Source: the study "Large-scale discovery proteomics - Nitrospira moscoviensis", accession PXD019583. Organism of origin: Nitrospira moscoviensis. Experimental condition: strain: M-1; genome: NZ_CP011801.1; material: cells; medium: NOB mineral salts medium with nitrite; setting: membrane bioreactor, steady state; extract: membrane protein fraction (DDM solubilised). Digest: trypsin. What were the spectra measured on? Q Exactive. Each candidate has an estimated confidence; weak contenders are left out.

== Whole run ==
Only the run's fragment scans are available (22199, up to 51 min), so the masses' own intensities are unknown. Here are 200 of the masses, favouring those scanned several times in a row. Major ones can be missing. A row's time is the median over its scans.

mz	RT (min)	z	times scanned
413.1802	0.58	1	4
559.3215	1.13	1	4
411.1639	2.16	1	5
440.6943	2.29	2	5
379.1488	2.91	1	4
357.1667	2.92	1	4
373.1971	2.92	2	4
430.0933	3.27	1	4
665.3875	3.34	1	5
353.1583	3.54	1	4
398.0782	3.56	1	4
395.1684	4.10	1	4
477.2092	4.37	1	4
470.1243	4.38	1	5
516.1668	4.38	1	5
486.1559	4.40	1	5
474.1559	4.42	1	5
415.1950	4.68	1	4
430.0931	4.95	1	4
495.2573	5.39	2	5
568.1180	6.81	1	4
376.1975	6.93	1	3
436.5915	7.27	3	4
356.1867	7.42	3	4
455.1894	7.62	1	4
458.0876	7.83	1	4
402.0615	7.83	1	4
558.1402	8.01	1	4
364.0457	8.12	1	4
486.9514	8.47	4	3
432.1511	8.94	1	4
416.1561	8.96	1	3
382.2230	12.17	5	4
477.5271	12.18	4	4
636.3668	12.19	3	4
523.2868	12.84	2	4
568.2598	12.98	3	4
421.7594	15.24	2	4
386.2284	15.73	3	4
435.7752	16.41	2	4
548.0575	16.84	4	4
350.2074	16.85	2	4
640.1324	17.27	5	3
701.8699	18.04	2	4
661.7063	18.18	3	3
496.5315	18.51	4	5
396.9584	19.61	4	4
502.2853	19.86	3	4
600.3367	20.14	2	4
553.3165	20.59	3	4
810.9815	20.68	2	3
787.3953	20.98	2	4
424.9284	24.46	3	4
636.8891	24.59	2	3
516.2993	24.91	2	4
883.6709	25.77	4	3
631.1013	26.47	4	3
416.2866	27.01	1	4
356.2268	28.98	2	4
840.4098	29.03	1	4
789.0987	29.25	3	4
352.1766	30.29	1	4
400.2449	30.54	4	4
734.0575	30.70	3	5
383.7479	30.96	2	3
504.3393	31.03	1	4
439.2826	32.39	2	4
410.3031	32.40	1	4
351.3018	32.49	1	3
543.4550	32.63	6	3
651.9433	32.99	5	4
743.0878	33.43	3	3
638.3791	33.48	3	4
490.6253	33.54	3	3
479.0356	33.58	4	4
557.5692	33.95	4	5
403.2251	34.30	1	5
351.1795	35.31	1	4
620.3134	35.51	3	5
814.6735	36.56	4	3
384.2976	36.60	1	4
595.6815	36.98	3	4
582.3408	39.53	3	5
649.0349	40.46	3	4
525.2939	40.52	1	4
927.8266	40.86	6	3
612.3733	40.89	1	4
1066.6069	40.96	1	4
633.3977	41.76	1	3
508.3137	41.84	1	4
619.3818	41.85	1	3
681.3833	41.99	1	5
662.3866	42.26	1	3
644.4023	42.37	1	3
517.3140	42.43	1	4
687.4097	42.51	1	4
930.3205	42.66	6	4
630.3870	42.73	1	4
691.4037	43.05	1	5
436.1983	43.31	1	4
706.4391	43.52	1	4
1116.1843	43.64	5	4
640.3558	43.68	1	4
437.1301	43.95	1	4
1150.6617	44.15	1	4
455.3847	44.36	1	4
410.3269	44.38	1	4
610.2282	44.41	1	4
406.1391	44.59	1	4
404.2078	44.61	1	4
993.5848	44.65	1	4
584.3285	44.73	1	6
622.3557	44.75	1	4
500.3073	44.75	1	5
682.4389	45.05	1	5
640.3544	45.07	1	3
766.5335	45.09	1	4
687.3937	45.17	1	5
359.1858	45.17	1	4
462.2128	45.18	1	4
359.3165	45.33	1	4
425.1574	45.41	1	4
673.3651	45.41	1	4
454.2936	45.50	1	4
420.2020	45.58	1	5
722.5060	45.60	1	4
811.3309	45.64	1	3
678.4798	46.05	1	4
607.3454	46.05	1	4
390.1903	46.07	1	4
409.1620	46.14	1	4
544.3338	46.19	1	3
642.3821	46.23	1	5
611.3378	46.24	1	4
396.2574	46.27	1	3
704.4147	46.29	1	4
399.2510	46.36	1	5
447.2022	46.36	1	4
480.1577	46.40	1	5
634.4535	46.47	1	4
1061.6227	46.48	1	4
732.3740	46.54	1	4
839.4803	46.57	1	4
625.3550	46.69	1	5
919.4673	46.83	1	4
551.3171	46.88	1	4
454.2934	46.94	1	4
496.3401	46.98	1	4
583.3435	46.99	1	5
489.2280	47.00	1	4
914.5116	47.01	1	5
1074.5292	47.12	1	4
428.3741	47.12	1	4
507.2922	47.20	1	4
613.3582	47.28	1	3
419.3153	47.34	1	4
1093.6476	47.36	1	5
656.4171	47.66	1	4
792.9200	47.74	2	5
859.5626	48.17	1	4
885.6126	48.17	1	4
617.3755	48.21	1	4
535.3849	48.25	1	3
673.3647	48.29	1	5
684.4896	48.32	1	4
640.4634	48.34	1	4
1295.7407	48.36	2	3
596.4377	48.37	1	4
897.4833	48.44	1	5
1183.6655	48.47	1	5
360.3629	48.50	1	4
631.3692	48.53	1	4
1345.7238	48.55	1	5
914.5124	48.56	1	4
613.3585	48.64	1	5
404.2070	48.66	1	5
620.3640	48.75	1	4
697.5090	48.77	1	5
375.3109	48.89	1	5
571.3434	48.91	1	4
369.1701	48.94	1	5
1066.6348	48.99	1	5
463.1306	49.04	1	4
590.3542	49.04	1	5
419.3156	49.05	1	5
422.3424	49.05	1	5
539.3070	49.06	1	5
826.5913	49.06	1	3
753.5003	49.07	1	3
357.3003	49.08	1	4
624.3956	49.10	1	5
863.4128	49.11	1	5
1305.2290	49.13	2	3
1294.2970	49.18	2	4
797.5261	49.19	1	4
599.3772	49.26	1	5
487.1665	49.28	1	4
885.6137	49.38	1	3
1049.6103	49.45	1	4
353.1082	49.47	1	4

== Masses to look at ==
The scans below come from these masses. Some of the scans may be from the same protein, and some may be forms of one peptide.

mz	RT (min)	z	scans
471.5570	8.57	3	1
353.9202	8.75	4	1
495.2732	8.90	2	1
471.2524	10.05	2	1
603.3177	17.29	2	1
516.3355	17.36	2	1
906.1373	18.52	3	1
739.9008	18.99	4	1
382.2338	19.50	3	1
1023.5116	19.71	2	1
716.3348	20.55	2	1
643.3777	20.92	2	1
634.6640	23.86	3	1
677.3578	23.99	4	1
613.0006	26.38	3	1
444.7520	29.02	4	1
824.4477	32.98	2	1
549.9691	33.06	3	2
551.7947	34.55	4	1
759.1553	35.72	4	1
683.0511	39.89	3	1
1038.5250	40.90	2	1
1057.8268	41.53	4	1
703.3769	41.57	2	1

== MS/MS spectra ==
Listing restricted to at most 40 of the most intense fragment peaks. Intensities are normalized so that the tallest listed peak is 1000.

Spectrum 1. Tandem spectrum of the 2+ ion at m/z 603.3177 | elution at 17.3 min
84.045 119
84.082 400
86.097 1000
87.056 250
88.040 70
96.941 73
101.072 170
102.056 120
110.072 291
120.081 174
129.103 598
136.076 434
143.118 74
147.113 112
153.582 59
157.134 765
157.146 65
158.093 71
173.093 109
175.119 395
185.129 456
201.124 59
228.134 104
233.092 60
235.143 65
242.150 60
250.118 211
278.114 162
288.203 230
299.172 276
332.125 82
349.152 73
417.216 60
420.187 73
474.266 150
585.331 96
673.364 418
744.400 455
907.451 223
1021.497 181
Likeliest peptide: ALNYAAQGELR
Certainty: high
From: Uncharacterized protein (NITMOv2_3176, A0A0K2GF38)
Identified fragments: 84.045 [imm E-H2O], 86.097 [imm L/I], 87.056 [imm N], 101.072 [imm Q], 102.056 [imm E], 136.076 [imm Y], 157.134 [a2], 158.093 [y1-NH3], 175.119 [y1], 185.129 [b2], 228.134 [LN internal], 250.118 [NY-CO internal], 278.114 [NY internal], 288.203 [y2], 299.172 [b3], 349.152 [NYA internal], 420.187 [NYAA internal], 474.266 [y4], 673.364 [y6], 744.400 [y7], 1021.497 [y9]

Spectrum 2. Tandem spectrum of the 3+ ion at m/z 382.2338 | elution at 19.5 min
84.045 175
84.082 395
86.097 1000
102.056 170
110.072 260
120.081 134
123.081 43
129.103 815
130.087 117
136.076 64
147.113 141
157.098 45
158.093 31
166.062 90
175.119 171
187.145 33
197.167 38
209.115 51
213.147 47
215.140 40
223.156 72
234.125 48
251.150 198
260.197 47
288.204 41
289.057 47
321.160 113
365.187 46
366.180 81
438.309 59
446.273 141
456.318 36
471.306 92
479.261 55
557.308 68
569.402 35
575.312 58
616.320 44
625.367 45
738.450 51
Likeliest peptide: GVIHLHDLLK
Certainty: high
From: D-arabinose 5-phosphate isomerase (kdsD, A0A0K2GFH1)
Identified fragments: 84.082 [imm K-NH3], 86.097 [imm L/I], 110.072 [imm H], 129.103 [a2], 130.087 [y1-NH3], 147.113 [y1], 157.098 [b2], 187.145 [y3 2+], 223.156 [IH-CO internal], 251.150 [IH internal], 260.197 [y2], 366.180 [LHD internal], 479.261 [LHDL internal], 625.367 [y5], 738.450 [y6]

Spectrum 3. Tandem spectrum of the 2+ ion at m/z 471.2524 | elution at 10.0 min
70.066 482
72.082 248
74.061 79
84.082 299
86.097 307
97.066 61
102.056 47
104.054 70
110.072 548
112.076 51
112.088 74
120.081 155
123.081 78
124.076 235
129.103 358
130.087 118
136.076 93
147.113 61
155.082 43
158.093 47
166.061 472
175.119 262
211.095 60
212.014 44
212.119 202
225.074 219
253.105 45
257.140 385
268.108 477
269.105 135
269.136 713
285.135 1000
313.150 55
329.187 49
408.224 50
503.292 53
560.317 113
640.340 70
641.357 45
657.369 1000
Likeliest peptide: FHPGGTLGR
Certainty: high
From: D-arabinose 5-phosphate isomerase (kdsD, A0A0K2GFH1)
Identified fragments: 70.066 [imm P], 74.061 [imm T], 86.097 [imm L/I], 110.072 [imm H], 112.088 [imm R-NH3], 120.081 [imm F], 155.082 [PG internal], 158.093 [y1-NH3], 175.119 [y1], 257.140 [a2], 285.135 [b2], 313.150 [PGGT internal], 329.187 [y7 2+], 503.292 [y5], 560.317 [y6], 640.340 [y7-NH3], 657.369 [y7]

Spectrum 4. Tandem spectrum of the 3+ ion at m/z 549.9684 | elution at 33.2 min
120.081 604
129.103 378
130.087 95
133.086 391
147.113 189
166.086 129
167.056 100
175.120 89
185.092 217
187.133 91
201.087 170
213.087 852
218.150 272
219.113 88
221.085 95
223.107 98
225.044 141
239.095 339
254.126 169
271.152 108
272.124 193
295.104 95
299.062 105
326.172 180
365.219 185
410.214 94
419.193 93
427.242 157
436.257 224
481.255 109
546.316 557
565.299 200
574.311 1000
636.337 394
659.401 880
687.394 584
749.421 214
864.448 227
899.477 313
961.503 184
Likeliest peptide: NRVGFLPDIAEAFAK
Certainty: high
From: ATP synthase subunit delta (atpH, A0A0K2G789)
Identified fragments: 120.081 [imm F], 129.103 [y1-H2O], 130.087 [y1-NH3], 147.113 [y1], 185.092 [PD-CO internal], 201.087 [AE internal], 213.087 [PD internal], 218.150 [y2], 219.113 [AF internal], 254.126 [b2-NH3], 271.152 [b2], 272.124 [AEA internal], 326.172 [LPD internal], 365.219 [y3], 410.214 [b4-NH3], 419.193 [AEAF internal], 427.242 [b4], 436.257 [y4], 481.255 [y9 2+], 546.316 [a5], 565.299 [y5], 574.311 [b5], 636.337 [y6], 659.401 [a6], 687.394 [b6], 749.421 [y7], 864.448 [y8], 899.477 [b8], 961.503 [y9]

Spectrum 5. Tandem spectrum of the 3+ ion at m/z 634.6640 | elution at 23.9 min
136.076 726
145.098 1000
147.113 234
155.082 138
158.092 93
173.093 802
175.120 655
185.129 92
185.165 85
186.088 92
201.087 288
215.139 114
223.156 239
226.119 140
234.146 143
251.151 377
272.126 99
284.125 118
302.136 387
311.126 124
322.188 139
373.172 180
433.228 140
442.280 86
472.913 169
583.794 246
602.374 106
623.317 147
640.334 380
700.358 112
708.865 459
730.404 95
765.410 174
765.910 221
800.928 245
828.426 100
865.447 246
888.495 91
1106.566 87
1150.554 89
Likeliest peptide: TAEALHLTAELEEYRR
Certainty: high
From: Uncharacterized protein (NITMOv2_3176, A0A0K2GF38)
Identified fragments: 136.076 [imm Y], 145.098 [a2], 155.082 [b2-H2O], 158.092 [y1-NH3], 173.093 [b2], 175.120 [y1], 185.129 [AL internal], 201.087 [AE internal], 215.139 [LT internal], 223.156 [LH-CO internal], 251.151 [LH internal], 272.126 [AEA internal], 284.125 [b3-H2O], 302.136 [b3], 322.188 [ALH internal], 373.172 [b4], 433.228 [y6 2+], 583.794 [y9 2+], 623.317 [b6], 640.334 [b12 2+], 700.358 [y11-NH3 2+], 708.865 [y11 2+], 765.410 [y12 2+], 765.910 [y12 2+ M+1], 800.928 [y13 2+], 865.447 [y6]

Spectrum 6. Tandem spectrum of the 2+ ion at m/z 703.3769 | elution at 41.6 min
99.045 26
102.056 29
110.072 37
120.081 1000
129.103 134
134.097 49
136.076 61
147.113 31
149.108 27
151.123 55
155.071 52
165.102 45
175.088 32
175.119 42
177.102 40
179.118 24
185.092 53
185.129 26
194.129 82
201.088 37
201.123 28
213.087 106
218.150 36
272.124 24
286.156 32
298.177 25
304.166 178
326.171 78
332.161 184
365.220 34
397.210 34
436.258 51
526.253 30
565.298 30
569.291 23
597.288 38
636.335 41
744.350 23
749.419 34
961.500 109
Relative to scan 4, the neutral mass is about 242.14 Da lighter. Shared peaks include scan 4's y1, y2, y3, y4, y5, y6, y7 and y9. Shifted by that mass: that scan's b4 to 185.092 (b2 here), b5 to 332.161 (b3 here).
Likeliest peptide: [+27.9949]-VGFLPDIAEAFAK
Certainty: fairly high
From: ATP synthase subunit delta (atpH, A0A0K2G789)
Identified fragments: 102.056 [imm E], 120.081 [imm F], 129.103 [y1-H2O], 147.113 [y1], 185.092 [b2], 185.129 [IA internal], 201.088 [AE internal], 201.123 [y2-NH3], 213.087 [PD internal], 218.150 [y2], 272.124 [AEA internal], 304.166 [a3], 326.171 [LPD internal], 332.161 [b3], 365.220 [y3], 397.210 [PDIA internal], 436.258 [y4], 526.253 [PDIAE internal], 565.298 [y5], 597.288 [PDIAEA internal], 636.335 [y6], 749.419 [y7], 961.500 [y9]

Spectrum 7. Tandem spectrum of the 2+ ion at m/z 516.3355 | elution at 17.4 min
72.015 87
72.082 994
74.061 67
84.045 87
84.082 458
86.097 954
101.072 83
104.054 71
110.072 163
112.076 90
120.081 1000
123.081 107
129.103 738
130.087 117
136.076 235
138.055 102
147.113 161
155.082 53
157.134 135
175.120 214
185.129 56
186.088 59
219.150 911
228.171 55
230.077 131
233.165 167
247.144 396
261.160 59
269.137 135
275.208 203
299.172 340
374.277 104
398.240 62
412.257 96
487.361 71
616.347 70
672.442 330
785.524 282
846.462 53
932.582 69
Likeliest peptide: VFLGQLVKK
Certainty: high
From: ATP synthase subunit delta (atpH, A0A0K2G789)
Identified fragments: 72.082 [imm V], 84.045 [imm Q-NH3], 84.082 [imm K-NH3], 86.097 [imm L/I], 101.072 [imm Q], 120.081 [imm F], 129.103 [y1-H2O], 130.087 [y1-NH3], 147.113 [y1], 186.088 [GQ internal], 219.150 [a2], 228.171 [VK internal], 233.165 [FL-CO internal], 247.144 [b2], 261.160 [FL internal], 275.208 [y2], 299.172 [LGQ internal], 374.277 [y3], 398.240 [GQLV internal], 412.257 [LGQL internal], 487.361 [y4], 672.442 [y6], 785.524 [y7]

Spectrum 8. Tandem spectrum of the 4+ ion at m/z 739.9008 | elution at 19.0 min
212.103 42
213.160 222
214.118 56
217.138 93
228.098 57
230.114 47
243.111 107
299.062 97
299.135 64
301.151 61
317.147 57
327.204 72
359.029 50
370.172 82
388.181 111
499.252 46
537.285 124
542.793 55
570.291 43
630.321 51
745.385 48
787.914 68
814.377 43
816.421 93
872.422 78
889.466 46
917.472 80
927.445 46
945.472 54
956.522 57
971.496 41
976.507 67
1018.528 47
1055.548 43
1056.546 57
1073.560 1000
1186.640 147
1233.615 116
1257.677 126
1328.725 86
Likeliest peptide: LVNQSKGTQQVTVSSAAALPSSEQERIK
Certainty: fairly high
From: ATP synthase subunit delta (atpH, A0A0K2G789)
Identified fragments: 212.103 [TQ-H2O internal], 213.160 [b2], 214.118 [VN internal], 230.114 [TQ internal], 243.111 [NQ internal], 301.151 [SAAA internal], 317.147 [SSAA internal], 327.204 [b3], 537.285 [y9 2+], 542.793 [b10 2+], 889.466 [y7], 956.522 [b9], 976.507 [y8], 1055.548 [y9-H2O], 1056.546 [y9-NH3], 1073.560 [y9], 1186.640 [y10], 1257.677 [y11], 1328.725 [y12]

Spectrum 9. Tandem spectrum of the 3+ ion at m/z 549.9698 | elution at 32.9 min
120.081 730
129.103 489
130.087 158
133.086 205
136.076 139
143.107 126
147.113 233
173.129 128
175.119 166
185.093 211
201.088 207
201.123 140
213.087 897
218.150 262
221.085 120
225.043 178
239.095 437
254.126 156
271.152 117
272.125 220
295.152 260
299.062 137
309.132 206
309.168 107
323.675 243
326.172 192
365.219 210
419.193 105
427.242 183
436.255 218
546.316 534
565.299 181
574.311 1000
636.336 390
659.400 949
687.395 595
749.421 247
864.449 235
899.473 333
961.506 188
Same precursor as scan 4 and at about the same time. The peaks in common include that scan's y2, y3, y4, y5, y6, y7, y8 and y9.
Likeliest peptide: NRVGFLPDIAEAFAK
Certainty: high
From: ATP synthase subunit delta (atpH, A0A0K2G789)
Identified fragments: 120.081 [imm F], 129.103 [y1-H2O], 130.087 [y1-NH3], 147.113 [y1], 185.093 [PD-CO internal], 201.088 [AE internal], 201.123 [y2-NH3], 213.087 [PD internal], 218.150 [y2], 254.126 [b2-NH3], 271.152 [b2], 272.125 [AEA internal], 326.172 [LPD internal], 365.219 [y3], 419.193 [AEAF internal], 427.242 [b4], 436.255 [y4], 546.316 [a5], 565.299 [y5], 574.311 [b5], 636.336 [y6], 659.400 [a6], 687.395 [b6], 749.421 [y7], 864.449 [y8], 899.473 [b8], 961.506 [y9]

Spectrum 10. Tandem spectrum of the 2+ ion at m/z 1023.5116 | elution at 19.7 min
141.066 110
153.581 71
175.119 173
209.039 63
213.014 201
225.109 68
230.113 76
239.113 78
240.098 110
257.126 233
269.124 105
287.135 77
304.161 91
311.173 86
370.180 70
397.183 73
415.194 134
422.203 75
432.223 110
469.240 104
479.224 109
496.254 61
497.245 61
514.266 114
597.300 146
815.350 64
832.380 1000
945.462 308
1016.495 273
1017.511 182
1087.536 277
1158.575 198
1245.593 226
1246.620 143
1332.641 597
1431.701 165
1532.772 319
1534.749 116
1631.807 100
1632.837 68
Likeliest peptide: GTQQVTVSSAAALPSSEQER
Certainty: high
From: ATP synthase subunit delta (atpH, A0A0K2G789)
Identified fragments: 141.066 [b2-H2O], 175.119 [y1], 230.113 [TQ internal], 257.126 [QQ internal], 269.124 [b3-H2O], 287.135 [b3], 304.161 [y2], 397.183 [b4-H2O], 415.194 [b4], 432.223 [y3], 496.254 [b5-H2O], 514.266 [b5], 597.300 [b6-H2O], 815.350 [y7-NH3], 832.380 [y7], 945.462 [y8], 1016.495 [y9], 1087.536 [y10], 1158.575 [y11], 1245.593 [y12], 1332.641 [y13], 1431.701 [y14], 1532.772 [y15], 1631.807 [y16]

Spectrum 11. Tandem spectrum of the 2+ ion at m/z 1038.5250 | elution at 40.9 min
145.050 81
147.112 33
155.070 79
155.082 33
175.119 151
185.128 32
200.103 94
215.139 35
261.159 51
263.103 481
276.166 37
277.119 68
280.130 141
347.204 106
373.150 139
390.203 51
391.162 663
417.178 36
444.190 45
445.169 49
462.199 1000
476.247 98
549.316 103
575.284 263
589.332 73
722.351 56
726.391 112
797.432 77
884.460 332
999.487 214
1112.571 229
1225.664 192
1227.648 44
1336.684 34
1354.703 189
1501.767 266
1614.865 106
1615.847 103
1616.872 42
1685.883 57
Likeliest peptide: [+27.9949]-YAQALFELLDSAHIEATR
Certainty: fairly high
From: ATP synthase subunit delta (atpH, A0A0K2G789)
Identified fragments: 175.119 [y1], 185.128 [AL internal], 200.103 [AQ internal], 261.159 [LF internal], 263.103 [b2], 276.166 [y2], 277.119 [FE internal], 347.204 [y3], 373.150 [b3-H2O], 390.203 [LFE internal], 391.162 [b3], 444.190 [b4-H2O], 445.169 [b4-NH3], 462.199 [b4], 476.247 [y4], 575.284 [b5], 589.332 [y5], 722.351 [b6], 726.391 [y6], 797.432 [y7], 884.460 [y8], 999.487 [y9], 1112.571 [y10], 1225.664 [y11], 1336.684 [y12-H2O], 1354.703 [y12], 1501.767 [y13], 1614.865 [y14], 1685.883 [y15]

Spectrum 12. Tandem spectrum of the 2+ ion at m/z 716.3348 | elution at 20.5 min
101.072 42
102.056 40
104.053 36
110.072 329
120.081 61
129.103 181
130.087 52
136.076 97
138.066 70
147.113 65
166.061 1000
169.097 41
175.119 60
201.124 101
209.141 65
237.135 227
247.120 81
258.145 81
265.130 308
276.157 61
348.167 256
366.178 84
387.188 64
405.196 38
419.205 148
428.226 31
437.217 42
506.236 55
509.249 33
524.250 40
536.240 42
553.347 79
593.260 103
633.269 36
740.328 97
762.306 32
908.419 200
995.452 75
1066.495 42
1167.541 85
Likeliest peptide: [+27.9949]-HVTASPAFGMEEK
Certainty: fairly high
From: ATP synthase subunit delta (atpH, A0A0K2G789)
Identified fragments: 102.056 [imm E], 104.053 [imm M], 110.072 [imm H], 120.081 [imm F], 129.103 [y1-H2O], 130.087 [y1-NH3], 138.066 [a1], 147.113 [y1], 166.061 [b1], 169.097 [PA internal], 201.124 [VT internal], 237.135 [a2], 247.120 [b2-H2O], 258.145 [y2-H2O], 265.130 [b2], 276.157 [y2], 348.167 [b3-H2O], 366.178 [b3], 387.188 [y3-H2O], 405.196 [y3], 419.205 [b4-H2O], 437.217 [b4], 506.236 [b5-H2O], 524.250 [b5], 536.240 [y4], 593.260 [y5], 633.269 [PAFGME internal], 740.328 [y6], 908.419 [y8], 995.452 [y9], 1066.495 [y10], 1167.541 [y11]

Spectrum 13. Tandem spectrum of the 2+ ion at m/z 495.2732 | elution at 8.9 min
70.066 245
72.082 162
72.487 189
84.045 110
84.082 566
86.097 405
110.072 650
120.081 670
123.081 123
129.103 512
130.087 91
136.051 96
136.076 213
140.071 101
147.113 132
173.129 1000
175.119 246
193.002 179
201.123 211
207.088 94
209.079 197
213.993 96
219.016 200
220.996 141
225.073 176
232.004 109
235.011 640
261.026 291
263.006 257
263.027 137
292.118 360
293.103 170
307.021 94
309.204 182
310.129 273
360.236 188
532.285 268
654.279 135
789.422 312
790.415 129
Likeliest peptide: SLGSLGDGKR
Certainty: fairly high
From: D-arabinose 5-phosphate isomerase (kdsD, A0A0K2GFH1)
Identified fragments: 84.082 [imm K-NH3], 86.097 [imm L/I], 173.129 [a2], 175.119 [y1], 201.123 [b2], 360.236 [y3], 532.285 [y5], 789.422 [y8]

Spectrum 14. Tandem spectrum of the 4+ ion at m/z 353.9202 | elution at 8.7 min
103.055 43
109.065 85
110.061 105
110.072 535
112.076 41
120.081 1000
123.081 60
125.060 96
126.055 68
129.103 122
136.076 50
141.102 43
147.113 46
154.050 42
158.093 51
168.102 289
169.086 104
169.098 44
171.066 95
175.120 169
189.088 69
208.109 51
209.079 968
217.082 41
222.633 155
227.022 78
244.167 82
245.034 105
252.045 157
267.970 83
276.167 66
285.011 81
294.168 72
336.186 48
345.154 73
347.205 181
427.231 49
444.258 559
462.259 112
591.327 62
Likeliest peptide: SEEHTTHFPATR
Certainty: high
From: UPF0114 protein NITMOv2_0509 (NITMOv2_0509, A0A0K2G7P5)
Identified fragments: 110.072 [imm H], 120.081 [imm F], 141.102 [PA-CO internal], 158.093 [y1-NH3], 169.098 [PA internal], 175.120 [y1], 189.088 [a2], 217.082 [b2], 222.633 [y4 2+], 276.167 [y2], 347.205 [y3], 427.231 [y4-NH3], 444.258 [y4], 591.327 [y5]

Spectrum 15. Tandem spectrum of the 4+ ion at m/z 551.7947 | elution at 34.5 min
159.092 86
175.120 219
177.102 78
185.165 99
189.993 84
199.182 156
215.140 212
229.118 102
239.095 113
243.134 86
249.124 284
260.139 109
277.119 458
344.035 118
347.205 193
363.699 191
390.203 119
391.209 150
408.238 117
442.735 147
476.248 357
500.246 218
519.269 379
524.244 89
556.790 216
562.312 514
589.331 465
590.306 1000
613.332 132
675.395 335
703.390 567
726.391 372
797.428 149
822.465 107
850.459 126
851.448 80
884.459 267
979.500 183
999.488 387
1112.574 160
Compared with scan 11, the neutral mass is about 128.11 Da heavier. Recurring here: that scan's y3, y4, y5, y6, y7, y8, y9 and y10. Shifted by that mass: scan 11's b2 to 391.209 (b3 here), b3 to 519.269 (b4 here), b4 to 590.306 (b5 here), b5 to 703.390 (b6 here), b6 to 850.459 (b7 here).
Likeliest peptide: RYAQALFELLDSAHIEATR
Certainty: high
From: ATP synthase subunit delta (atpH, A0A0K2G789)
Identified fragments: 175.120 [y1], 215.140 [EL-CO internal], 229.118 [LD internal], 243.134 [EL internal], 249.124 [FE-CO internal], 260.139 [b4 2+], 277.119 [FE internal], 347.205 [y3], 363.699 [y6 2+], 390.203 [LFE internal], 391.209 [b3], 442.735 [y8 2+], 476.248 [y4], 500.246 [y9 2+], 519.269 [b4], 556.790 [y10 2+], 562.312 [a5], 589.331 [y5], 590.306 [b5], 613.332 [y11 2+], 675.395 [a6], 703.390 [b6], 726.391 [y6], 797.428 [y7], 822.465 [a7], 850.459 [b7], 884.459 [y8], 979.500 [b8], 999.488 [y9], 1112.574 [y10]

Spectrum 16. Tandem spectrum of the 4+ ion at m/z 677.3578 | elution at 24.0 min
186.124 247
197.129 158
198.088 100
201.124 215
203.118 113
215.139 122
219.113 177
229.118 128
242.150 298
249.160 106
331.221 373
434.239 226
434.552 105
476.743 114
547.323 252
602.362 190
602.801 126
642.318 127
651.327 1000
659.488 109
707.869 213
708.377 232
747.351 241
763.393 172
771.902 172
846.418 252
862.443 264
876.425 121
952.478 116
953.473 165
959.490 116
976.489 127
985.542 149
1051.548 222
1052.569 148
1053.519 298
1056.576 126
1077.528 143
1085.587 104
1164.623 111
Likeliest peptide: VKDHTEIEVLQLPTESGLSPSDRR
Certainty: fairly high
From: Outer membrane lipoprotein, Slp family (NITMOv2_2658, A0A0K2GDN9)
Identified fragments: 331.221 [y2], 434.552 [y12 3+], 476.743 [b8 2+], 602.801 [y11 2+], 642.318 [y12-H2O 2+], 651.327 [y12 2+], 707.869 [y13 2+], 708.377 [y13 2+ M+1], 763.393 [y14-NH3 2+], 771.902 [y14 2+], 952.478 [b8], 1051.548 [b9], 1164.623 [b10]

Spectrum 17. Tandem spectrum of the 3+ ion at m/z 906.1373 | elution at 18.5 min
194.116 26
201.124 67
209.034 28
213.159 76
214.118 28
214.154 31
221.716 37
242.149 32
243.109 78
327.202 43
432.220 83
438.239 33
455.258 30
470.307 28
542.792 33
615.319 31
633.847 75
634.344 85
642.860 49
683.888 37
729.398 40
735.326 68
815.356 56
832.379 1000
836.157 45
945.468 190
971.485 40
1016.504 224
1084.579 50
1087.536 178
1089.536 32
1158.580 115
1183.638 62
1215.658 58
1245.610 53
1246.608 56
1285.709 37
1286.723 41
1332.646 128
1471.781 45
Likeliest peptide: LVNQSKGTQQVTVSSAAALPSSEQER via the M+1 peak
Certainty: high
From: ATP synthase subunit delta (atpH, A0A0K2G789)
Identified fragments: 201.124 [VT internal], 213.159 [b2], 214.118 [VN internal], 243.109 [NQ internal], 327.202 [b3], 432.220 [y3], 438.239 [b4-NH3], 455.258 [b4], 542.792 [b10 2+], 633.847 [b12-H2O 2+], 634.344 [b12-NH3 2+], 642.860 [b12 2+], 735.326 [y6], 815.356 [y7-NH3], 832.379 [y7], 945.468 [y8], 1016.504 [y9], 1084.579 [b10], 1087.536 [y10], 1158.580 [y11], 1183.638 [b11], 1245.610 [y12], 1246.608 [y12 M+1], 1332.646 [y13]

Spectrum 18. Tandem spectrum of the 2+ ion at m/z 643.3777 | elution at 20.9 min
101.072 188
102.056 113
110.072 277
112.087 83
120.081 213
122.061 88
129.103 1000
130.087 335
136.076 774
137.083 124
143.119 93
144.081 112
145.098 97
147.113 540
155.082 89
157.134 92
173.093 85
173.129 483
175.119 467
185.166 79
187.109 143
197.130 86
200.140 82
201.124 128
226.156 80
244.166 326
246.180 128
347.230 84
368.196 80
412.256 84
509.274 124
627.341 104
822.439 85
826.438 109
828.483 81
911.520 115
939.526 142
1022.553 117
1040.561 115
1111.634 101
Likeliest peptide: SLSDRLPGITVK
Certainty: fairly high
From: Uncharacterized protein (NITMOv2_3176, A0A0K2GF38)
Identified fragments: 112.087 [imm R-NH3], 129.103 [y1-H2O], 130.087 [y1-NH3], 147.113 [y1], 173.129 [a2], 201.124 [b2], 246.180 [y2], 347.230 [y3], 826.438 [b8], 939.526 [b9], 1022.553 [b10-H2O], 1040.561 [b10]

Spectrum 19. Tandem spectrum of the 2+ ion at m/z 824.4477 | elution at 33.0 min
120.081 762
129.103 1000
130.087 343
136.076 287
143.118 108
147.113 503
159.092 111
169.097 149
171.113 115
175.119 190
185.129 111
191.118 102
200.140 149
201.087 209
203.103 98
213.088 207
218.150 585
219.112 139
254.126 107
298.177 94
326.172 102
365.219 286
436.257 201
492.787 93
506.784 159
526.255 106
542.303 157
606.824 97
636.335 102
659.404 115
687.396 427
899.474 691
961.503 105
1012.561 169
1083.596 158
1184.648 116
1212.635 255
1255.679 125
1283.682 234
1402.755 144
Same neutral mass as scan 4, at another charge and at about the same time. The peaks in common include that scan's b6, b8, y1, y2, y3, y4, y6 and y9.
Likeliest peptide: NRVGFLPDIAEAFAK
Certainty: high
From: ATP synthase subunit delta (atpH, A0A0K2G789)
Identified fragments: 120.081 [imm F], 129.103 [y1-H2O], 130.087 [y1-NH3], 147.113 [y1], 185.129 [IA internal], 191.118 [AF-CO internal], 200.140 [y2-H2O], 201.087 [AE internal], 213.088 [PD internal], 218.150 [y2], 219.112 [AF internal], 254.126 [b2-NH3], 326.172 [LPD internal], 365.219 [y3], 436.257 [y4], 506.784 [b9 2+], 526.255 [PDIAE internal], 542.303 [b10 2+], 606.824 [b11 2+], 636.335 [y6], 659.404 [a6], 687.396 [b6], 899.474 [b8], 961.503 [y9], 1012.561 [b9], 1083.596 [b10], 1184.648 [a11], 1212.635 [b11], 1255.679 [a12], 1283.682 [b12]

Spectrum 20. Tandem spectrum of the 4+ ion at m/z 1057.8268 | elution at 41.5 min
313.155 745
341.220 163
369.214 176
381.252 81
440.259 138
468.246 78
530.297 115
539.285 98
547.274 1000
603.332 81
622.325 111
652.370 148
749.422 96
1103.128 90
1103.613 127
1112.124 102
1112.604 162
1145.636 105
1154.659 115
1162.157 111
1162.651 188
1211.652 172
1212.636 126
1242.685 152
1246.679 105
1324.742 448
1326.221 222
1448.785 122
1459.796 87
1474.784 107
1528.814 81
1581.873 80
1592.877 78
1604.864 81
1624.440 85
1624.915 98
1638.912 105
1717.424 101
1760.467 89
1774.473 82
Likeliest peptide: SAPLPSSPVALTTSGNVPLDAVQRNLIENLIRVQYSIFF via the M+1 peak
Certainty: very low
Not ruled out: SAPLPSSPVALTTSGN[+0.9840]VPLDAVQRNLIENLIRVQYSIFF (very low)
Either deamidation, or the instrument picked a heavier isotope.
From: Putative Anion-selective porin (NITMOv2_1528, A0A0K2GAI7), if the peptide is right
Identified fragments (top candidate): 313.155 [y2], 341.220 [a4], 369.214 [b4], 381.252 [PVAL internal], 468.246 [PSSPV internal], 539.285 [PSSPVA internal], 622.325 [b7-H2O], 1103.613 [b12-H2O], 1162.157 [y19 2+], 1162.651 [y19 2+ M+1], 1324.742 [y22 2+], 1459.796 [y25 2+], 1528.814 [y12]

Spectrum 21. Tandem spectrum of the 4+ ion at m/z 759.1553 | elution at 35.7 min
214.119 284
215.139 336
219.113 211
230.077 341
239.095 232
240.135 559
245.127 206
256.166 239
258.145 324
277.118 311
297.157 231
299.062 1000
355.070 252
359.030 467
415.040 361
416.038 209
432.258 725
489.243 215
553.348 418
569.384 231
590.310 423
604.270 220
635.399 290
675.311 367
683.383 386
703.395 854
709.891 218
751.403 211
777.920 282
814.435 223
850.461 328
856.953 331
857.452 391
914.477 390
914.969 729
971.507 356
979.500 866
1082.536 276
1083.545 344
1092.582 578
Relative to scan 15, the neutral mass is about 829.44 Da heavier. Shared peaks include that scan's b5, b6, b7 and b8. Moved by the same mass, divided by the ion's charge: that scan's y8 2+ to 857.452 (y16 2+ here), y9 2+ to 914.969 (y17 2+ here), y10 2+ to 971.507 (y18 2+ here).
Likeliest peptide: RYAQALFELLDSAHIEATRSTLN[+0.9840]GLSR
Certainty: fairly high
From: ATP synthase subunit delta (atpH, A0A0K2G789)
Identified fragments: 240.135 [GLS-H2O internal], 245.127 [y2-NH3], 258.145 [GLS internal], 432.258 [y4], 590.310 [b5], 703.395 [b6], 709.891 [y13 2+], 850.461 [b7], 857.452 [y16 2+], 914.969 [y17 2+], 971.507 [y18 2+], 979.500 [b8], 1083.545 [y20-H2O 2+], 1092.582 [b9]

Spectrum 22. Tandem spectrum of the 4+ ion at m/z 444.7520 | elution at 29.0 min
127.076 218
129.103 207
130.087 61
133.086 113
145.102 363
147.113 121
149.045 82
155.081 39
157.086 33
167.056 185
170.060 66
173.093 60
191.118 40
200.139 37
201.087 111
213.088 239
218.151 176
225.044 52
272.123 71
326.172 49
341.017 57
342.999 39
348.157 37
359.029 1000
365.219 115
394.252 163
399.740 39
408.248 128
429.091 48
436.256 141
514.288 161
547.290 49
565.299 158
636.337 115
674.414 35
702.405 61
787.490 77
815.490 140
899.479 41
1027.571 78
Relative to scan 9, the neutral mass is about 128.09 Da heavier. The peaks in common include that scan's y1, y2, y3, y4, y5 and y6. Shifted by that mass: scan 9's b5 to 702.405 (b6 here), b6 to 815.490 (b7 here), b8 to 1027.571 (b9 here).
Likeliest peptide: KNRVGFLPDIAEAFAK
Certainty: high
From: ATP synthase subunit delta (atpH, A0A0K2G789)
Identified fragments: 129.103 [y1-H2O], 130.087 [y1-NH3], 147.113 [y1], 200.139 [y2-H2O], 218.151 [y2], 272.123 [AEA internal], 326.172 [LPD internal], 348.157 [EAF internal], 365.219 [y3], 408.248 [b7 2+], 436.256 [y4], 514.288 [b9 2+], 547.290 [y5-H2O], 565.299 [y5], 636.337 [y6], 674.414 [a6], 702.405 [b6], 787.490 [a7], 815.490 [b7], 1027.571 [b9]

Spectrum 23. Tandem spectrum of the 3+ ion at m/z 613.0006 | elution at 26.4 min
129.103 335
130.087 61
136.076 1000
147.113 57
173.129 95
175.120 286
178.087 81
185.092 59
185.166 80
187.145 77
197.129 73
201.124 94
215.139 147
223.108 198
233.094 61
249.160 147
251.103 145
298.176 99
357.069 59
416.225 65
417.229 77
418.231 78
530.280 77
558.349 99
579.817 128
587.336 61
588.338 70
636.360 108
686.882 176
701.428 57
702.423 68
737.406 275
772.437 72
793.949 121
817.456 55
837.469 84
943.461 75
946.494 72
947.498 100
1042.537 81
Likeliest peptide: YSITTLVVTEGDRNIR
Certainty: high
From: D-arabinose 5-phosphate isomerase (kdsD, A0A0K2GFH1)
Identified fragments: 136.076 [imm Y], 173.129 [SI-CO internal], 175.120 [y1], 187.145 [IT-CO internal], 197.129 [IT-H2O internal], 201.124 [SI internal], 215.139 [IT internal], 223.108 [a2], 233.094 [b2-H2O], 251.103 [b2], 530.280 [y9 2+], 558.349 [y4], 579.817 [y10 2+], 636.360 [y11 2+], 686.882 [y12 2+], 737.406 [y13 2+], 793.949 [y14 2+], 837.469 [y15 2+], 943.461 [y8-NH3], 1042.537 [y9-NH3]

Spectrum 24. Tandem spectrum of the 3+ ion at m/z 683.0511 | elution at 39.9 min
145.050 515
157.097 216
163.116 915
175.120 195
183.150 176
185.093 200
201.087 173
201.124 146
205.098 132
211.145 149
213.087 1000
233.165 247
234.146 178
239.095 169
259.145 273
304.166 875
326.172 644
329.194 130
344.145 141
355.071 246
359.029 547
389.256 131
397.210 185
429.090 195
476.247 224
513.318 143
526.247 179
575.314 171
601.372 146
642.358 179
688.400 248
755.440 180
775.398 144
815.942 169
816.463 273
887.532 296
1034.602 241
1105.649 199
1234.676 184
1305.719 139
Likeliest peptide: VGFLPDIAEAFAKLVNQSK
Certainty: high
From: ATP synthase subunit delta (atpH, A0A0K2G789)
Identified fragments: 157.097 [b2], 234.146 [y2], 304.166 [b3], 326.172 [LPD internal], 397.210 [PDIA internal], 476.247 [y4], 575.314 [y5], 688.400 [y6], 815.942 [y15 2+], 887.532 [y8], 1034.602 [y9], 1105.649 [y10], 1234.676 [y11], 1305.719 [y12]

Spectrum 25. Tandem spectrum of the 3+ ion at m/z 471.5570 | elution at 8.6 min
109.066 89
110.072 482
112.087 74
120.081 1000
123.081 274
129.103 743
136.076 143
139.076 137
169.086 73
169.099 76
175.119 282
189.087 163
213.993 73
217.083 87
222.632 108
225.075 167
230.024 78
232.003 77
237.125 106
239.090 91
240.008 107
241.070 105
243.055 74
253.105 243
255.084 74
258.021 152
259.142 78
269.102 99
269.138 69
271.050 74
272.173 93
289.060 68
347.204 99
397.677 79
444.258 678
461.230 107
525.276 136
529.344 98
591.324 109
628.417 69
Same neutral mass as scan 14, at another charge and at about the same time. Shared peaks include scan 14's b2, y1, y3, y4, y4 2+ and y5.
Likeliest peptide: SEEHTTHFPATR
Certainty: fairly high
From: UPF0114 protein NITMOv2_0509 (NITMOv2_0509, A0A0K2G7P5)
Identified fragments: 110.072 [imm H], 112.087 [imm R-NH3], 120.081 [imm F], 169.099 [PA internal], 175.119 [y1], 189.087 [a2], 217.083 [b2], 222.632 [y4 2+], 259.142 [y2-NH3], 347.204 [y3], 444.258 [y4], 591.324 [y5]

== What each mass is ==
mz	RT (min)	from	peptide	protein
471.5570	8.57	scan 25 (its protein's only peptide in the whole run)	SEEHTTHFPATR	UPF0114 protein NITMOv2_0509 (A0A0K2G7P5) (rests on one peptide)
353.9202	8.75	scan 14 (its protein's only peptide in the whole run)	SEEHTTHFPATR	UPF0114 protein NITMOv2_0509 (A0A0K2G7P5) (rests on one peptide)
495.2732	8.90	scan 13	SLGSLGDGKR	kdsD
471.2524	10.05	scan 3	FHPGGTLGR	kdsD
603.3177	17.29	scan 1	ALNYAAQGELR	Uncharacterized protein (A0A0K2GF38)
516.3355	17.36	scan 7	VFLGQLVKK	atpH
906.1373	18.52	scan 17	LVNQSKGTQQVTVSSAAALPSSEQER via the M+1 peak	atpH
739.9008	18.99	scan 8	LVNQSKGTQQVTVSSAAALPSSEQERIK	atpH
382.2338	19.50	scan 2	GVIHLHDLLK	kdsD
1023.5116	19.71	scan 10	GTQQVTVSSAAALPSSEQER	atpH
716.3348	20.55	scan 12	[+27.9949]-HVTASPAFGMEEK	atpH
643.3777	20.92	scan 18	SLSDRLPGITVK	Uncharacterized protein (A0A0K2GF38)
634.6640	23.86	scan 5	TAEALHLTAELEEYRR	Uncharacterized protein (A0A0K2GF38)
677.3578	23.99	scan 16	VKDHTEIEVLQLPTESGLSPSDRR	Outer membrane lipoprotein, Slp family (A0A0K2GDN9)
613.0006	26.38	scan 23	YSITTLVVTEGDRNIR	kdsD
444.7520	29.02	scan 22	KNRVGFLPDIAEAFAK	atpH
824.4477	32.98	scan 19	NRVGFLPDIAEAFAK	atpH
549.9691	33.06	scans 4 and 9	NRVGFLPDIAEAFAK	atpH
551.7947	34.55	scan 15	RYAQALFELLDSAHIEATR	atpH
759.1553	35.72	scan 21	RYAQALFELLDSAHIEATRSTLN[+0.9840]GLSR	atpH
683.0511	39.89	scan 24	VGFLPDIAEAFAKLVNQSK	atpH
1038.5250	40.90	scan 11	[+27.9949]-YAQALFELLDSAHIEATR	atpH
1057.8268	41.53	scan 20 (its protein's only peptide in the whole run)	SAPLPSSPVALTTSGNVPLDAVQRNLIENLIRVQYSIFF via the M+1 peak (only a guess)	Putative Anion-selective porin (A0A0K2GAI7), if the peptide is right (rests on one peptide)
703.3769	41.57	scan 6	[+27.9949]-VGFLPDIAEAFAK	atpH

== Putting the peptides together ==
- Scans 1, 5 and 18: 3 peptides of Uncharacterized protein (NITMOv2_3176, A0A0K2GF38). These scans cover residues 132-142, 224-239 and 361-372 of its 481 residues.
- Scans 2, 3, 13 and 23: 4 peptides of D-arabinose 5-phosphate isomerase (kdsD, A0A0K2GFH1). These scans cover residues 22-31, 205-213 and 313-338 of its 342 residues.
- Scans 4, 6, 7, 8, 9, 10, 11, 12, 15, 17, 19, 21, 22 and 24: 12 peptides of ATP synthase subunit delta (atpH, A0A0K2G789). These scans cover residues 28-54, 64-76 and 95-146 of its 198 residues.